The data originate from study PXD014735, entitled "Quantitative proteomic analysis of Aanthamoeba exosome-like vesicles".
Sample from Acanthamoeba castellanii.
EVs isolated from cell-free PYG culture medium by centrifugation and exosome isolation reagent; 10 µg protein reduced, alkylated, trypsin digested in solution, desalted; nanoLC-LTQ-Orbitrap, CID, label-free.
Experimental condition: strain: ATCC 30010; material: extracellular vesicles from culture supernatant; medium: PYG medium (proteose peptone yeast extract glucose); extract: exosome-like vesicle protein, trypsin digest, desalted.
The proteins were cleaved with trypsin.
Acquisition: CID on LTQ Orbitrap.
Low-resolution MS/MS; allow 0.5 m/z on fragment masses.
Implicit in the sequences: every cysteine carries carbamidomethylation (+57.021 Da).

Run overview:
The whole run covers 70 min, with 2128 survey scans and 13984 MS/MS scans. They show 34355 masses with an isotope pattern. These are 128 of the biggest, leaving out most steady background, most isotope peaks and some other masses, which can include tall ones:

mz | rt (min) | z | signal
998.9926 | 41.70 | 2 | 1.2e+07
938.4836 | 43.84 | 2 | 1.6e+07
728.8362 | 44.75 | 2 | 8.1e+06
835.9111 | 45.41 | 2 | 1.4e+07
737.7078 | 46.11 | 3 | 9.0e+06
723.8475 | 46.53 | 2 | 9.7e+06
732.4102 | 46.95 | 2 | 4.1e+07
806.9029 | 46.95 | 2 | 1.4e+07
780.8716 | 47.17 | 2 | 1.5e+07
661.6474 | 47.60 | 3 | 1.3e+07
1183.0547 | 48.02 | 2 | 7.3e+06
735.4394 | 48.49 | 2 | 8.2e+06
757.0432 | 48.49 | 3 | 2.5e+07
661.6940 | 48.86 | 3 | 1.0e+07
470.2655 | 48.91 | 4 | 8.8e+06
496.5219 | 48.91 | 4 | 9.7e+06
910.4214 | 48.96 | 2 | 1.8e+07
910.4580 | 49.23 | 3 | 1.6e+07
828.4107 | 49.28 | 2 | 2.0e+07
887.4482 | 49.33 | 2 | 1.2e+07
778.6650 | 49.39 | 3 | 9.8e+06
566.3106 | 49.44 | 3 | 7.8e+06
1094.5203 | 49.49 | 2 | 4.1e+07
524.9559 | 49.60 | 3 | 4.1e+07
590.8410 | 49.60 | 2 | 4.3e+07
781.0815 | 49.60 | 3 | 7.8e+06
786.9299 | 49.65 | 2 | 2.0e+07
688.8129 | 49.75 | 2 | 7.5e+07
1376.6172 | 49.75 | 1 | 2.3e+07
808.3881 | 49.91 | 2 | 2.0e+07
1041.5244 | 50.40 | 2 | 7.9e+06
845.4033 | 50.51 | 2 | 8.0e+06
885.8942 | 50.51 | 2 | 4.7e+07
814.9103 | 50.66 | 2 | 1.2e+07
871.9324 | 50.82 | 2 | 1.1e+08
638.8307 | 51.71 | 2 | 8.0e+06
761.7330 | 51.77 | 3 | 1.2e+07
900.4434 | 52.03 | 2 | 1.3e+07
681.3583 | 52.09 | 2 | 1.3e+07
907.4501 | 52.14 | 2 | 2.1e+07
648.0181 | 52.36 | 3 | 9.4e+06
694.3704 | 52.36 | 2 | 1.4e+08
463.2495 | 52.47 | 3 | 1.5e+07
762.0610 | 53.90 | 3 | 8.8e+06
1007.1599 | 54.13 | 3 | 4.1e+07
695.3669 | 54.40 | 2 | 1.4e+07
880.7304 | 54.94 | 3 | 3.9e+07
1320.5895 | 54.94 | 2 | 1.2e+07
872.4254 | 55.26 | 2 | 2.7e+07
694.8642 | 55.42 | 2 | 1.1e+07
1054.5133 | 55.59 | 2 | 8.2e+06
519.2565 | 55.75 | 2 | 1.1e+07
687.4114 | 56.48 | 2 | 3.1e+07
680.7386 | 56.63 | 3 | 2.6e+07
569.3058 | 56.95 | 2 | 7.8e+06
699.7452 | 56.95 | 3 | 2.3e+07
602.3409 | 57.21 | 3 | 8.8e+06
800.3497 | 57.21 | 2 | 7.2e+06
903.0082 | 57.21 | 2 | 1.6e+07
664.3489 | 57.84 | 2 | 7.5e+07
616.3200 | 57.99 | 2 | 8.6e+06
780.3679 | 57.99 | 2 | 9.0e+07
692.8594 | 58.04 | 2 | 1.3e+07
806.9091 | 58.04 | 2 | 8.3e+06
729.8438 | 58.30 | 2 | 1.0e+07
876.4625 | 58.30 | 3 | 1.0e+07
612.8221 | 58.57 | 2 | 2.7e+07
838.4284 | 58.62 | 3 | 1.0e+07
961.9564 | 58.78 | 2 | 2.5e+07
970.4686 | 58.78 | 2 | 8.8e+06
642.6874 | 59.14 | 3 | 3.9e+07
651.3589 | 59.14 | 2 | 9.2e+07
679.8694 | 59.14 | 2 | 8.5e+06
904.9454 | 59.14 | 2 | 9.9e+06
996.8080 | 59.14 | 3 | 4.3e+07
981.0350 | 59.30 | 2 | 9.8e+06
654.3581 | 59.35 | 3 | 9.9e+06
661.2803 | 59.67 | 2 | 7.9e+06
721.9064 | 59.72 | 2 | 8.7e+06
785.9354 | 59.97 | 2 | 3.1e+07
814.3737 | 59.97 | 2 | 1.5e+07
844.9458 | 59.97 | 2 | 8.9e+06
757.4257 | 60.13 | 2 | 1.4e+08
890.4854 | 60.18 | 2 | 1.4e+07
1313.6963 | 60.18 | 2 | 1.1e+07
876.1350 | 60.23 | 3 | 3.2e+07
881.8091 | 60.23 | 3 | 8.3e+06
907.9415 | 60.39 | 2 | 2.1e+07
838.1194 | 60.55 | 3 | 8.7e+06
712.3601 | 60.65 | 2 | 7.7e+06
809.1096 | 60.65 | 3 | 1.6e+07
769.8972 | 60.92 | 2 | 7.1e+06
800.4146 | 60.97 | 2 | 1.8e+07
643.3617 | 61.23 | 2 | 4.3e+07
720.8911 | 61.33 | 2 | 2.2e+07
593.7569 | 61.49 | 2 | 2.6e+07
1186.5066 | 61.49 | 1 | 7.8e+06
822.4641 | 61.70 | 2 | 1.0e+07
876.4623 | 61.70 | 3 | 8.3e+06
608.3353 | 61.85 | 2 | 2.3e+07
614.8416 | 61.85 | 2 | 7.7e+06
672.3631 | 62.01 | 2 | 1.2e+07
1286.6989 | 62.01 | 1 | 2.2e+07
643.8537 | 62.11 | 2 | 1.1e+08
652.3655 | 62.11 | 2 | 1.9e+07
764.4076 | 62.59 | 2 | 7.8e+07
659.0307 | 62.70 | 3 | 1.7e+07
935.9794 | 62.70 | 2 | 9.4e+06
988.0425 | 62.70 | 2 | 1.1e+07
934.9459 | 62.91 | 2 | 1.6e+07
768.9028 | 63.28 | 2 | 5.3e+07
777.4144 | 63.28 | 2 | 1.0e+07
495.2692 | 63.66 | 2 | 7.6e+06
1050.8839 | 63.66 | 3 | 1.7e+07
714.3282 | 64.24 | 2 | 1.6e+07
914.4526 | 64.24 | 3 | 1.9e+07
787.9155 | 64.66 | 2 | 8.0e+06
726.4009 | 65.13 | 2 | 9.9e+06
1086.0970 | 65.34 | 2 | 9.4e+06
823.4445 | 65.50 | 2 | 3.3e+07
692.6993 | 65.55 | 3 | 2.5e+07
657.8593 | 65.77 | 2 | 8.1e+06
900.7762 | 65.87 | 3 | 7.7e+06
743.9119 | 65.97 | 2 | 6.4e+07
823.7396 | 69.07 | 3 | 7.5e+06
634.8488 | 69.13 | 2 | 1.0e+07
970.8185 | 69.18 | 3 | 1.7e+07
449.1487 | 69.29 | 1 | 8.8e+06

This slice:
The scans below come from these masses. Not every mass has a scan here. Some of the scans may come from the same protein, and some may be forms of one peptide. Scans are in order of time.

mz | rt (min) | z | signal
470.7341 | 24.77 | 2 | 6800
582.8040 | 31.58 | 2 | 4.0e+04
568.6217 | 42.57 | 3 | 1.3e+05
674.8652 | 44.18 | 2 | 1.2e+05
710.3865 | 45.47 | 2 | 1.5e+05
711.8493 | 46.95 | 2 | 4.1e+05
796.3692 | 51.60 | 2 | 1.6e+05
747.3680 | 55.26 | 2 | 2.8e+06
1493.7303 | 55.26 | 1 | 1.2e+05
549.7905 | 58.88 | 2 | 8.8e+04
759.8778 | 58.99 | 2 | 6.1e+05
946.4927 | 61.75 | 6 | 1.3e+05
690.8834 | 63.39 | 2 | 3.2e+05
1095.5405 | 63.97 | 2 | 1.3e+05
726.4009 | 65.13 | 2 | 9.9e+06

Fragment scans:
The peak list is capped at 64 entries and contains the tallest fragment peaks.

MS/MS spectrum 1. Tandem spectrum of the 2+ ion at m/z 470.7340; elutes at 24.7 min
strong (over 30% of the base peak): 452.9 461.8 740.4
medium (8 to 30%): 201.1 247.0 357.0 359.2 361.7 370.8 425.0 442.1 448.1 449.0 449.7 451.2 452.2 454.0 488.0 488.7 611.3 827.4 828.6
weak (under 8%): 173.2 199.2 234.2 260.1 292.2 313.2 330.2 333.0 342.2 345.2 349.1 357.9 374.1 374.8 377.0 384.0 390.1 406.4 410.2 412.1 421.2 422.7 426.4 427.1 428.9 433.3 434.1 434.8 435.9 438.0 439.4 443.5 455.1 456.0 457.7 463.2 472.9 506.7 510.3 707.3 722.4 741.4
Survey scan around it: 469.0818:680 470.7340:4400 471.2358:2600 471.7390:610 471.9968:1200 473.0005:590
Annotation:
234.2	y2
510.3	y4
611.3	y5
740.4	y6
370.8	y6²⁺
827.4	y7
201.1	b2
330.2	b3
707.3	b6
345.2	y3-H2O
361.7	y6-H2O²⁺
173.2	a2
461.8	precursor-H2O²⁺
741.4	y6 M+1
Peptide candidates:
1. LSETFESK (more likely than not, 75%)
2. something unlisted (less likely, 25%)
From: Uncharacterized protein (ACA1_203710, L8GTS0), if the peptide is right

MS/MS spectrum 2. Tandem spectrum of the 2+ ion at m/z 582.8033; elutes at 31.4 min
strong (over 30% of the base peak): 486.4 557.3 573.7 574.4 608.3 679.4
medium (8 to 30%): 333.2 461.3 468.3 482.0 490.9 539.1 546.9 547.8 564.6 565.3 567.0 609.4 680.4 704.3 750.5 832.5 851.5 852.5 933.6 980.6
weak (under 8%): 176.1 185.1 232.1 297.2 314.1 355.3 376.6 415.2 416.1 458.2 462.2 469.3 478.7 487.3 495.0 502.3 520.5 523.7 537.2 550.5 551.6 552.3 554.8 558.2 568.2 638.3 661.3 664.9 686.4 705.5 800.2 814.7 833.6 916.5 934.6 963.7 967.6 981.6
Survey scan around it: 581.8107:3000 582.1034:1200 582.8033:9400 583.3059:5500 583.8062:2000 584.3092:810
Annotation:
232.1	y2
333.2	y3
461.3	y4
608.3	y5
679.4	y6
750.5	y7
851.5	y8
980.6	y9
490.9	y9²⁺
185.1	b2
314.1	b3
415.2	b4
486.4	b5
557.3	b6
704.3	b7
832.5	b8
933.6	b9
661.3	y6-H2O
482.0	y9-H2O²⁺
468.3	b5-H2O
686.4	b7-H2O
916.5	b9-NH3
573.7	precursor-H2O²⁺
462.2	y4 M+1
469.3	b5-H2O M+1
487.3	b5 M+1
558.2	b6 M+1
609.4	y5 M+1
680.4	y6 M+1
705.5	b7 M+1
833.6	b8 M+1
852.5	y8 M+1
934.6	b9 M+1
981.6	y9 M+1
Peptide candidates:
1. ALETAAFQTGR (almost certain, 99%)
From: Leucine-binding protein domain-containing protein (ACA1_109120, L8GCL7)

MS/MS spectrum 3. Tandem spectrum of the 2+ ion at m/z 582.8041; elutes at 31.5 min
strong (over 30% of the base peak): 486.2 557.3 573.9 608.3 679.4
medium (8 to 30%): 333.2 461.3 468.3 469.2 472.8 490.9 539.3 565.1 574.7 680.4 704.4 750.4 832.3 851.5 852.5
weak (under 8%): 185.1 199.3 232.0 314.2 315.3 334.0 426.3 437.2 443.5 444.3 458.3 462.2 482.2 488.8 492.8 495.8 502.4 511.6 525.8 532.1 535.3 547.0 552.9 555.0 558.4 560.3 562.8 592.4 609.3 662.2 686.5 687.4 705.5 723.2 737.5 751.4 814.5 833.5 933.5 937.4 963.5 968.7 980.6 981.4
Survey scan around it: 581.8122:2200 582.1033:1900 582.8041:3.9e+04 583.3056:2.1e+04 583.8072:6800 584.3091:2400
Same precursor as scan 2 and at about the same time. Recurring here: scan 2's y3, y4, y5, y6, y7, y8, y9 and y9²⁺.
Annotation:
333.2	y3
461.3	y4
608.3	y5
679.4	y6
750.4	y7
851.5	y8
426.3	y8²⁺
980.6	y9
490.9	y9²⁺
185.1	b2
314.2	b3
486.2	b5
557.3	b6
704.4	b7
832.3	b8
933.5	b9
444.3	y4-NH3
963.5	y9-NH3
468.3	b5-H2O
539.3	b6-H2O
686.5	b7-H2O
814.5	b8-H2O
573.9	precursor-H2O²⁺
462.2	y4 M+1
469.2	b5-H2O M+1
558.4	b6 M+1
609.3	y5 M+1
680.4	y6 M+1
687.4	b7-H2O M+1
705.5	b7 M+1
751.4	y7 M+1
852.5	y8 M+1
981.4	y9 M+1
Peptide candidates:
1. ALETAAFQTGR (almost certain, 99%)
From: Leucine-binding protein domain-containing protein (ACA1_109120, L8GCL7)

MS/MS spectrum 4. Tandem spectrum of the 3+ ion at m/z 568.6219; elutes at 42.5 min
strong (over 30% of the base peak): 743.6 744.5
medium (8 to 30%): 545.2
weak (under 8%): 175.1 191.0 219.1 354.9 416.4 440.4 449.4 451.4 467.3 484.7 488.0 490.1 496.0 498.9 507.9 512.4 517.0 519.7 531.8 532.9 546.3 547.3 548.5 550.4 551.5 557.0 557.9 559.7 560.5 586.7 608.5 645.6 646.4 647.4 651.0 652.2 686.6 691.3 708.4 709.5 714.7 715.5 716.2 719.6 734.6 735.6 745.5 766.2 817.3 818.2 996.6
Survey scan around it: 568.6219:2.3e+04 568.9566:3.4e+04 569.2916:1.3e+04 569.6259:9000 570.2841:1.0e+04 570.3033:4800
Annotation:
416.4	y3
708.4	y5
354.9	y5²⁺
651.0	y10²⁺
743.6	y13²⁺
219.1	b2
996.6	b10
498.9	b10²⁺
734.6	y13-H2O²⁺
191.0	a2
545.2	y4 or y14³⁺
709.5	y5 M+1
Peptide candidates:
1. AFGGAEHLNVYELQR (almost certain, 99%)
From: Uncharacterized protein (ACA1_203710, L8GTS0)

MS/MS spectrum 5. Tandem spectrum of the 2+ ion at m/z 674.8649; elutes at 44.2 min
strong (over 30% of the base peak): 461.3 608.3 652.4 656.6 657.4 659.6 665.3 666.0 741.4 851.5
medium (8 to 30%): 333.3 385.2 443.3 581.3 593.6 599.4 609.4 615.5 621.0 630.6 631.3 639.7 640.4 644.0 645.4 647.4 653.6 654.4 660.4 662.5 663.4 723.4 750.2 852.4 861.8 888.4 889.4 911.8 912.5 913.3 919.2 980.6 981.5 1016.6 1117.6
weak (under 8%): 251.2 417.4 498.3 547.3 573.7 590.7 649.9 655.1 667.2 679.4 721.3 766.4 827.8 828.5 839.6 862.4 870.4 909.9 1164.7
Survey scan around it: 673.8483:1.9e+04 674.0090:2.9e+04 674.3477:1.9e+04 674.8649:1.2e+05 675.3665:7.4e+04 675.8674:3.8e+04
Compared with scan 3, this peptide measures about 184.12 Da heavier. The peaks in common include that scan's y3, y4, y5, y6, y7, y8 and y9. Moved by the same mass: scan 3's b3 to 498.3 (b5 here), b6 to 741.4 (b8 here), b7 to 888.4 (b9 here), b8 to 1016.6 (b10 here), b9 to 1117.6 (b11 here).
Annotation:
333.3	y3
461.3	y4
608.3	y5
679.4	y6
750.2	y7
851.5	y8
980.6	y9
547.3	y10²⁺
1164.7	y11
639.7	y12²⁺
498.3	b5
599.4	b6
741.4	b8
888.4	b9
1016.6	b10
1117.6	b11
443.3	y4-H2O
417.4	y8-H2O²⁺
581.3	b6-H2O
652.4	b7-H2O
723.4	b8-H2O
870.4	b9-H2O
666.0	precursor-H2O²⁺
609.4	y5 M+1
852.4	y8 M+1
889.4	b9 M+1
Peptide candidates:
1. ALALETAAFQTGR (almost certain, 99%)
From: Leucine-binding protein domain-containing protein (ACA1_109120, L8GCL7)

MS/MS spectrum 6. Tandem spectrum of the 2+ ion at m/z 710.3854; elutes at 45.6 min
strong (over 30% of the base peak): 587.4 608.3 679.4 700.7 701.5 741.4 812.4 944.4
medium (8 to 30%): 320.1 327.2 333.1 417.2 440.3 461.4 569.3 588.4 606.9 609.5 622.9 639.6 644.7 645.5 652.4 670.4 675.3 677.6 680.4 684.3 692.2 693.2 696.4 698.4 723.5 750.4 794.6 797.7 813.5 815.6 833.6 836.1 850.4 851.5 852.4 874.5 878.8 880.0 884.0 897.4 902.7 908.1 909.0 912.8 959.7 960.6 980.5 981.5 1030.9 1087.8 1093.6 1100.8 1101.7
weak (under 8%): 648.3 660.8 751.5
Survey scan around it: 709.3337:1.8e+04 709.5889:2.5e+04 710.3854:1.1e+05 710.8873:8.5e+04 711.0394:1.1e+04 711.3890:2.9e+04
Relative to scan 5, this peptide measures about 71.04 Da heavier. The peaks in common include scan 5's y3, y4, y5, y6, y7, y8, y9 and y12²⁺. Shifted by that mass: that scan's b5 to 569.3 (b6 here), b6 to 670.4 (b7 here), b8 to 812.4 (b9 here), b9 to 959.7 (b10 here).
Annotation:
333.1	y3
461.4	y4
608.3	y5
679.4	y6
750.4	y7
851.5	y8
980.5	y9
1093.6	y10
639.6	y12²⁺
327.2	b4
440.3	b5
569.3	b6
670.4	b7
741.4	b8
812.4	b9
959.7	b10
652.4	b7-H2O
701.5	precursor-H2O²⁺
609.5	y5 M+1
680.4	y6 M+1
751.5	y7 M+1
813.5	b9 M+1
852.4	y8 M+1
960.6	b10 M+1
981.5	y9 M+1
Peptide candidates:
1. AALALETAAFQTGR (almost certain, 99%)
From: Leucine-binding protein domain-containing protein (ACA1_109120, L8GCL7)

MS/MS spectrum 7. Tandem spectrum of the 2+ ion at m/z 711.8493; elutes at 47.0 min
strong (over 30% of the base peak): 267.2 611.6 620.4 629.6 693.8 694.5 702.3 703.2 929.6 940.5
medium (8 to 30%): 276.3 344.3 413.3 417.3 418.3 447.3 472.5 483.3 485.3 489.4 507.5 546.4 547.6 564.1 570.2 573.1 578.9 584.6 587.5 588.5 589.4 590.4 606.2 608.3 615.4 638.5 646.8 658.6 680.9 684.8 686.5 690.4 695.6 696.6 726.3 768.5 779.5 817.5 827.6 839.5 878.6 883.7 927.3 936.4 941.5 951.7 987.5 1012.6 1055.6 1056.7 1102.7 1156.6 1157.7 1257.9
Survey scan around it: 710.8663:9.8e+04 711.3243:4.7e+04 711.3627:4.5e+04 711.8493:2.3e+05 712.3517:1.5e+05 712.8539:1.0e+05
Annotation:
267.2	y2
483.3	y4
839.5	y7
485.3	b4
827.6	b7
940.5	b8
1055.6	b9
1156.6	b10
629.6	b11²⁺
694.5	b6-H2O
695.6	b6-H2O M+1
941.5	b8 M+1
1056.7	b9 M+1
Peptide candidates:
1. YLHAVQDLDTTF (almost certain, 99%)
From: Leucine-binding protein domain-containing protein (ACA1_109120, L8GCL7)

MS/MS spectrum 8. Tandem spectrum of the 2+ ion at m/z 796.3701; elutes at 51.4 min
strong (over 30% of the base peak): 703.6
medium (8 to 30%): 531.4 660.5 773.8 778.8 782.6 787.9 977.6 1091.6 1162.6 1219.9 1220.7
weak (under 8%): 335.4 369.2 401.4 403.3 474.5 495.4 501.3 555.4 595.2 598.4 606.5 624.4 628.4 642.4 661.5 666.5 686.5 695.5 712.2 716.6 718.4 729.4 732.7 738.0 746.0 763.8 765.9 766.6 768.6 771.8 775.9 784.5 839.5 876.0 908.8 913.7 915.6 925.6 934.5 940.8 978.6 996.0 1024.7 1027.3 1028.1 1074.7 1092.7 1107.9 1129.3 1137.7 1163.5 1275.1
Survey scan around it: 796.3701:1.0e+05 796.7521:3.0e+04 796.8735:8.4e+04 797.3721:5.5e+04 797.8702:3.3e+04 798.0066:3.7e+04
Annotation:
403.3	y3
531.4	y5
660.5	y6
977.6	y8
1091.6	y9
1162.6	y10
703.6	y12²⁺
642.4	y6-H2O
598.4	b6-NH3
784.5	b7-NH3
661.5	y6 M+1
978.6	y8 M+1
1092.7	y9 M+1
1163.5	y10 M+1
Peptide candidates:
1. SVWGANWMEGAVER (almost certain, 99%)
From: Amine oxidase (ACA1_097590, L8GK33)

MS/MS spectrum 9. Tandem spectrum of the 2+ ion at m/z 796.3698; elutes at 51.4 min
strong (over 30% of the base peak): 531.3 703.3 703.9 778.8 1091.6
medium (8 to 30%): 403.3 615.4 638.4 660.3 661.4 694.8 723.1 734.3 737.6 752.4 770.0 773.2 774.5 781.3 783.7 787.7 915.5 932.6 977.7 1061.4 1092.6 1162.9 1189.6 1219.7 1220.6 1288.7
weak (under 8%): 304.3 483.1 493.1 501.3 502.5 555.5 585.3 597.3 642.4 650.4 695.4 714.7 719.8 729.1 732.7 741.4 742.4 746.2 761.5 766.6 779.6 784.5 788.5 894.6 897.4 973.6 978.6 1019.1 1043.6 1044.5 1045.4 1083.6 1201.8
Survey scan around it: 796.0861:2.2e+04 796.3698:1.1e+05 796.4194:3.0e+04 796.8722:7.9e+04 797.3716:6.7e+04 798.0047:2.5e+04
The same precursor as scan 8 and at about the same time. Recurring here: scan 8's y3, y5, y6, y8, y9 and y12²⁺.
Annotation:
304.3	y2
403.3	y3
531.3	y5
660.3	y6
977.7	y8
1091.6	y9
1219.7	y11
703.3	y12²⁺
501.3	b5
615.4	b6
932.6	b8
1061.4	b9
1189.6	b11
1288.7	b12
642.4	y6-H2O
597.3	b6-H2O
915.5	b8-NH3
1043.6	b9-H2O
1044.5	b9-NH3
787.7	precursor-H2O²⁺
661.4	y6 M+1
978.6	y8 M+1
1092.6	y9 M+1
1220.6	y11 M+1
Peptide candidates:
1. SVWGANWMEGAVER (almost certain, 99%)
From: Amine oxidase (ACA1_097590, L8GK33)

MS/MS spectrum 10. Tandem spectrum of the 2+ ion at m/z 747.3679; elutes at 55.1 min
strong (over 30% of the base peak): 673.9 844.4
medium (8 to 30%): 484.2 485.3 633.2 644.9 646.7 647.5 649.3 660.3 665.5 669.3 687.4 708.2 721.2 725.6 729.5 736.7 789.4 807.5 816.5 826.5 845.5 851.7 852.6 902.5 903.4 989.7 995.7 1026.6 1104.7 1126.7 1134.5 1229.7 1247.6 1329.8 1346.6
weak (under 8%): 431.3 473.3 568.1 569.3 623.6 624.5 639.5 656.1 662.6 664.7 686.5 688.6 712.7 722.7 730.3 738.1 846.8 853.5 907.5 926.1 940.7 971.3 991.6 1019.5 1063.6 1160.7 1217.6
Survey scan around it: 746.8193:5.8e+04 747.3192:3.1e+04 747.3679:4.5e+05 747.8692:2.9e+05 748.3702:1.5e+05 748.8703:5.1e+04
Annotation:
431.3	y4
660.3	y6
807.5	y7
687.4	b7
1063.6	b10
1134.5	b11
1247.6	b12
1346.6	b13
789.4	y7-H2O
1160.7	y12-H2O
669.3	b7-H2O
907.5	a9
688.6	b7 M+1
Peptide candidates:
1. WEGGTGVFTQALVE (highly likely, 90%)
From: Amine oxidase (ACA1_097590, L8GK33)

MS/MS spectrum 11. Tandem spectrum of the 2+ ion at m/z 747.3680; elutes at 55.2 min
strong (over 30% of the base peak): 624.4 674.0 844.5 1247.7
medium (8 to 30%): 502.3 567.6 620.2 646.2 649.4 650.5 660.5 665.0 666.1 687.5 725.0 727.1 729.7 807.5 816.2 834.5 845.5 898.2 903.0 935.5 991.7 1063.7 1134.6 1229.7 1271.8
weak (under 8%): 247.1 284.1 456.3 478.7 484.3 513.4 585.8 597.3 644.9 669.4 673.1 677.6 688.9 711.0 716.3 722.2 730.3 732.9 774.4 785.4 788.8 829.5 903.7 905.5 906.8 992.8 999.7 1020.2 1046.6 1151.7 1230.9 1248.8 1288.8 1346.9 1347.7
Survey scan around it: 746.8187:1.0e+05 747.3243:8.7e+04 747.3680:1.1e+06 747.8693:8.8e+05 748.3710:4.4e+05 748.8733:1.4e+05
Same precursor as scan 10 and at about the same time. Shared peaks include that scan's b7, b10, b11, b12, y6 and y7.
Annotation:
247.1	y2
660.5	y6
807.5	y7
687.5	b7
834.5	b8
935.5	b9
1063.7	b10
1134.6	b11
1247.7	b12
513.4	b5-H2O
669.4	b7-H2O
1229.7	b12-H2O
1248.8	b12 M+1
Peptide candidates:
1. WEGGTGVFTQALVE (almost certain, 99%)
From: Amine oxidase (ACA1_097590, L8GK33)

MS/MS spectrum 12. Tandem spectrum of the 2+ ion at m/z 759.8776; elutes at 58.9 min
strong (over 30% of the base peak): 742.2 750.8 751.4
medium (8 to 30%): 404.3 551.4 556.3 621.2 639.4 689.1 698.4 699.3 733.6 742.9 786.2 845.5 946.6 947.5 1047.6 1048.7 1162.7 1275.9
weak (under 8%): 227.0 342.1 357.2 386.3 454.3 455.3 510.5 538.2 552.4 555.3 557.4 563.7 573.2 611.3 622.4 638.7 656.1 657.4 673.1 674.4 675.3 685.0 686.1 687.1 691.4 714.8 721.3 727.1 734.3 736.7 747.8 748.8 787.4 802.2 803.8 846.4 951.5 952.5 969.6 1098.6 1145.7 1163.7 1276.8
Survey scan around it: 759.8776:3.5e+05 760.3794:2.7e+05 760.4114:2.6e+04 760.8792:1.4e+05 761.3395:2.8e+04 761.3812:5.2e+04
Annotation:
404.3	y4
551.4	y5
698.4	y6
845.5	y7
946.6	y8
1047.6	y9
1162.7	y10
1275.9	y11
357.2	b3
573.2	b5
674.4	b6
386.3	y4-H2O
1145.7	y10-NH3
227.0	b2-NH3
454.3	b4-H2O
555.3	b5-H2O
556.3	b5-NH3
657.4	b6-NH3
951.5	b8-NH3
1098.6	b9-NH3
750.8	precursor-H2O²⁺
552.4	y5 M+1
557.4	b5-NH3 M+1
675.3	b6 M+1
699.3	y6 M+1
846.4	y7 M+1
947.5	y8 M+1
952.5	b8-NH3 M+1
1048.7	y9 M+1
1163.7	y10 M+1
1276.8	y11 M+1
Peptide candidates:
1. QDLDTTFFFGSLK (almost certain, 99%)
From: Leucine-binding protein domain-containing protein (ACA1_109120, L8GCL7)

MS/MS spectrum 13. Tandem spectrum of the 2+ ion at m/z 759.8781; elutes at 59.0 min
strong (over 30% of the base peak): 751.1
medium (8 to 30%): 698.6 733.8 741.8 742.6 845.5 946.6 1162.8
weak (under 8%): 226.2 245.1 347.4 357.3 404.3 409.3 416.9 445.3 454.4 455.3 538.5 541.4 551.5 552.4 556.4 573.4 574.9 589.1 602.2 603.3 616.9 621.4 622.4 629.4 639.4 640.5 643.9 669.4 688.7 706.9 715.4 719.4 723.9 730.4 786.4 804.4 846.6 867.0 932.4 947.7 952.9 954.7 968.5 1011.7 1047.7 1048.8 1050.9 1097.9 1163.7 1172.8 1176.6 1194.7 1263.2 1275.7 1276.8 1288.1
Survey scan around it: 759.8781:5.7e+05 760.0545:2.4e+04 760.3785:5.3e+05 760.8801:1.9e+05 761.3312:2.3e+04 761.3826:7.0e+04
Same precursor as scan 12 and at about the same time. The peaks in common include that scan's y4, y5, y6, y7, y8, y9, y10 and y11.
Annotation:
347.4	y3
404.3	y4
551.5	y5
698.6	y6
845.5	y7
946.6	y8
1047.7	y9
1162.8	y10
1275.7	y11
357.3	b3
968.5	b8
629.4	y11-H2O²⁺
454.4	b4-H2O
556.4	b5-NH3
804.4	b7-NH3
751.1	precursor-H2O²⁺
552.4	y5 M+1
846.6	y7 M+1
947.7	y8 M+1
1048.8	y9 M+1
1163.7	y10 M+1
1276.8	y11 M+1
Peptide candidates:
1. QDLDTTFFFGSLK (almost certain, 99%)
From: Leucine-binding protein domain-containing protein (ACA1_109120, L8GCL7)

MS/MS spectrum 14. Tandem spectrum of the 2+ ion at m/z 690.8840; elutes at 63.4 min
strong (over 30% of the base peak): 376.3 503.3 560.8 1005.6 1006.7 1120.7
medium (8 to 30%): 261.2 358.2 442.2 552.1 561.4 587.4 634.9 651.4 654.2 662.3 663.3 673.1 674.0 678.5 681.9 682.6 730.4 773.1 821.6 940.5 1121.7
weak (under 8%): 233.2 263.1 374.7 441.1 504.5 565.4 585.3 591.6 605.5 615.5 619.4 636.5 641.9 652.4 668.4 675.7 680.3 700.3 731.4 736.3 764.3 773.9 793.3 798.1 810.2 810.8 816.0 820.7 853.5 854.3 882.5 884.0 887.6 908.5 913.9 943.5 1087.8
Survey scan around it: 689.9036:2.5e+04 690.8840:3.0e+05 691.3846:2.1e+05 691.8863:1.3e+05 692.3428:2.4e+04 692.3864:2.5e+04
Annotation:
651.4	y5
821.6	y7
908.5	y8
1005.6	y9
503.3	y9²⁺
1120.7	y10
560.8	y10²⁺
261.2	b2
376.3	b3
730.4	b7
940.5	b9
552.1	y10-H2O²⁺
358.2	b3-H2O
233.2	a2
681.9	precursor-H2O²⁺
652.4	y5 M+1
731.4	b7 M+1
1006.7	y9 M+1
1121.7	y10 M+1
Peptide candidates:
1. LFDPSGLPLFFK (almost certain, 99%)
From: Amine oxidase (ACA1_097590, L8GK33)

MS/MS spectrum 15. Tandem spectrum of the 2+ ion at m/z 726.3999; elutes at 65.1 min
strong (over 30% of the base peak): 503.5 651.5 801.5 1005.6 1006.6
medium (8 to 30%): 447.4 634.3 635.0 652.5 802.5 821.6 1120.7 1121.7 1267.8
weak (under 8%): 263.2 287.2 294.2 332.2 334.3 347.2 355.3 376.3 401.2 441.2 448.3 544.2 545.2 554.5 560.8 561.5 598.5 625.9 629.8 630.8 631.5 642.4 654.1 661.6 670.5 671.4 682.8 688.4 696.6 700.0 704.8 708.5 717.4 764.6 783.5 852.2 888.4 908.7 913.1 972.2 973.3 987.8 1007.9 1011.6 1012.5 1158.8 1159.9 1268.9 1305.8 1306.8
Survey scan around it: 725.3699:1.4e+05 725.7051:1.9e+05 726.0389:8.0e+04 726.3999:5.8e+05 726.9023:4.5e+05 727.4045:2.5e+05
Against scan 14, the neutral mass is about 71.03 Da heavier. Shared peaks include that scan's y5, y7, y8, y9, y9²⁺, y10 and y10²⁺. Shifted by that mass: that scan's b2 to 332.2 (b3 here), b3 to 447.4 (b4 here), b7 to 801.5 (b8 here), b9 to 1011.6 (b10 here).
Annotation:
294.2	y2
441.2	y3
554.5	y4
651.5	y5
764.6	y6
821.6	y7
908.7	y8
1005.6	y9
503.5	y9²⁺
1120.7	y10
560.8	y10²⁺
1267.8	y11
332.2	b3
447.4	b4
631.5	b6
688.4	b7
801.5	b8
1011.6	b10
1158.8	b11
1305.8	b12
670.5	b7-H2O
783.5	b8-H2O
634.3	y11²⁺ or y5-NH3
448.3	b4 M+1
652.5	y5 M+1
802.5	b8 M+1
1006.6	y9 M+1
1012.5	b10 M+1
1121.7	y10 M+1
1268.9	y11 M+1
Peptide candidates:
1. ALFDPSGLPLFFK (almost certain, 99%)
From: Amine oxidase (ACA1_097590, L8GK33)

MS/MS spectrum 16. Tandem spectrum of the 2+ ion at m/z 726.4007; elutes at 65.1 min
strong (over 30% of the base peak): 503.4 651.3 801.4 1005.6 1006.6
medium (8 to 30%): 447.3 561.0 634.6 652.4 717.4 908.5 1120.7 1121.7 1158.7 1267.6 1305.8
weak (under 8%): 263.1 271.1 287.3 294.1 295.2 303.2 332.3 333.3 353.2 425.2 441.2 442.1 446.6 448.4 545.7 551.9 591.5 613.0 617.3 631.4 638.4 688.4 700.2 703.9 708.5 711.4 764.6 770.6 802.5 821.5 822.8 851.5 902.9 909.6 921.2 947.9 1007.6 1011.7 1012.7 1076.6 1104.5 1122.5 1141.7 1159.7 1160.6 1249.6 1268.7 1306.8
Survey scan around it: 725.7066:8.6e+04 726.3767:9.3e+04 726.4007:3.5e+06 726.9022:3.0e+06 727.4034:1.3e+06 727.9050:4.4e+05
The same precursor as scan 15 and at about the same time. Shared peaks include that scan's y6, y7, y8, y9, y9²⁺, y10, y10²⁺ and y11.
Annotation:
441.2	y3
651.3	y5
764.6	y6
821.5	y7
908.5	y8
1005.6	y9
503.4	y9²⁺
1120.7	y10
561.0	y10²⁺
1267.6	y11
634.6	y11²⁺
332.3	b3
447.3	b4
801.4	b8
1011.7	b10
1158.7	b11
1305.8	b12
1141.7	b11-NH3
717.4	precursor-H2O²⁺
448.4	b4 M+1
652.4	y5 M+1
802.5	b8 M+1
909.6	y8 M+1
1006.6	y9 M+1
1121.7	y10 M+1
1159.7	b11 M+1
1268.7	y11 M+1
1306.8	b12 M+1
Peptide candidates:
1. ALFDPSGLPLFFK (almost certain, 99%)
From: Amine oxidase (ACA1_097590, L8GK33)

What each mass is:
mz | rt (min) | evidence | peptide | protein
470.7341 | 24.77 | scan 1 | LSETFESK (uncertain) | Uncharacterized protein (L8GTS0), if the peptide is right
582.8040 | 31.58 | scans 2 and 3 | ALETAAFQTGR | Leucine-binding protein domain-containing protein (L8GCL7)
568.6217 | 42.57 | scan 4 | AFGGAEHLNVYELQR | Uncharacterized protein (L8GTS0)
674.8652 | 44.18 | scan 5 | ALALETAAFQTGR | Leucine-binding protein domain-containing protein (L8GCL7)
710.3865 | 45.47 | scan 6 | AALALETAAFQTGR | Leucine-binding protein domain-containing protein (L8GCL7)
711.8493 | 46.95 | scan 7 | YLHAVQDLDTTF | Leucine-binding protein domain-containing protein (L8GCL7)
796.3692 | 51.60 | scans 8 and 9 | SVWGANWMEGAVER | Amine oxidase (L8GK33)
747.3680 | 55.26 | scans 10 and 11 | WEGGTGVFTQALVE | Amine oxidase (L8GK33)
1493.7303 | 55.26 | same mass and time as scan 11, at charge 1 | WEGGTGVFTQALVE | Amine oxidase (L8GK33)
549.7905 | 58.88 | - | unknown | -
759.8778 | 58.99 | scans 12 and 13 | QDLDTTFFFGSLK | Leucine-binding protein domain-containing protein (L8GCL7)
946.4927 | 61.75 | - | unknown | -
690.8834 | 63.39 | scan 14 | LFDPSGLPLFFK | Amine oxidase (L8GK33)
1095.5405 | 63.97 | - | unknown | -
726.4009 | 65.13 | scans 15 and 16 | ALFDPSGLPLFFK | Amine oxidase (L8GK33)

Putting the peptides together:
- Scans 2, 3, 5, 6, 7, 12 and 13: 5 peptides of Leucine-binding protein domain-containing protein (ACA1_109120, L8GCL7). These scans cover residues 542-555 and 561-578 of its 601 residues.
- Scans 8, 9, 10, 11, 14, 15 and 16: 4 peptides of Amine oxidase (ACA1_097590, L8GK33). These scans cover residues 106-118, 211-224 and 463-476 of its 692 residues.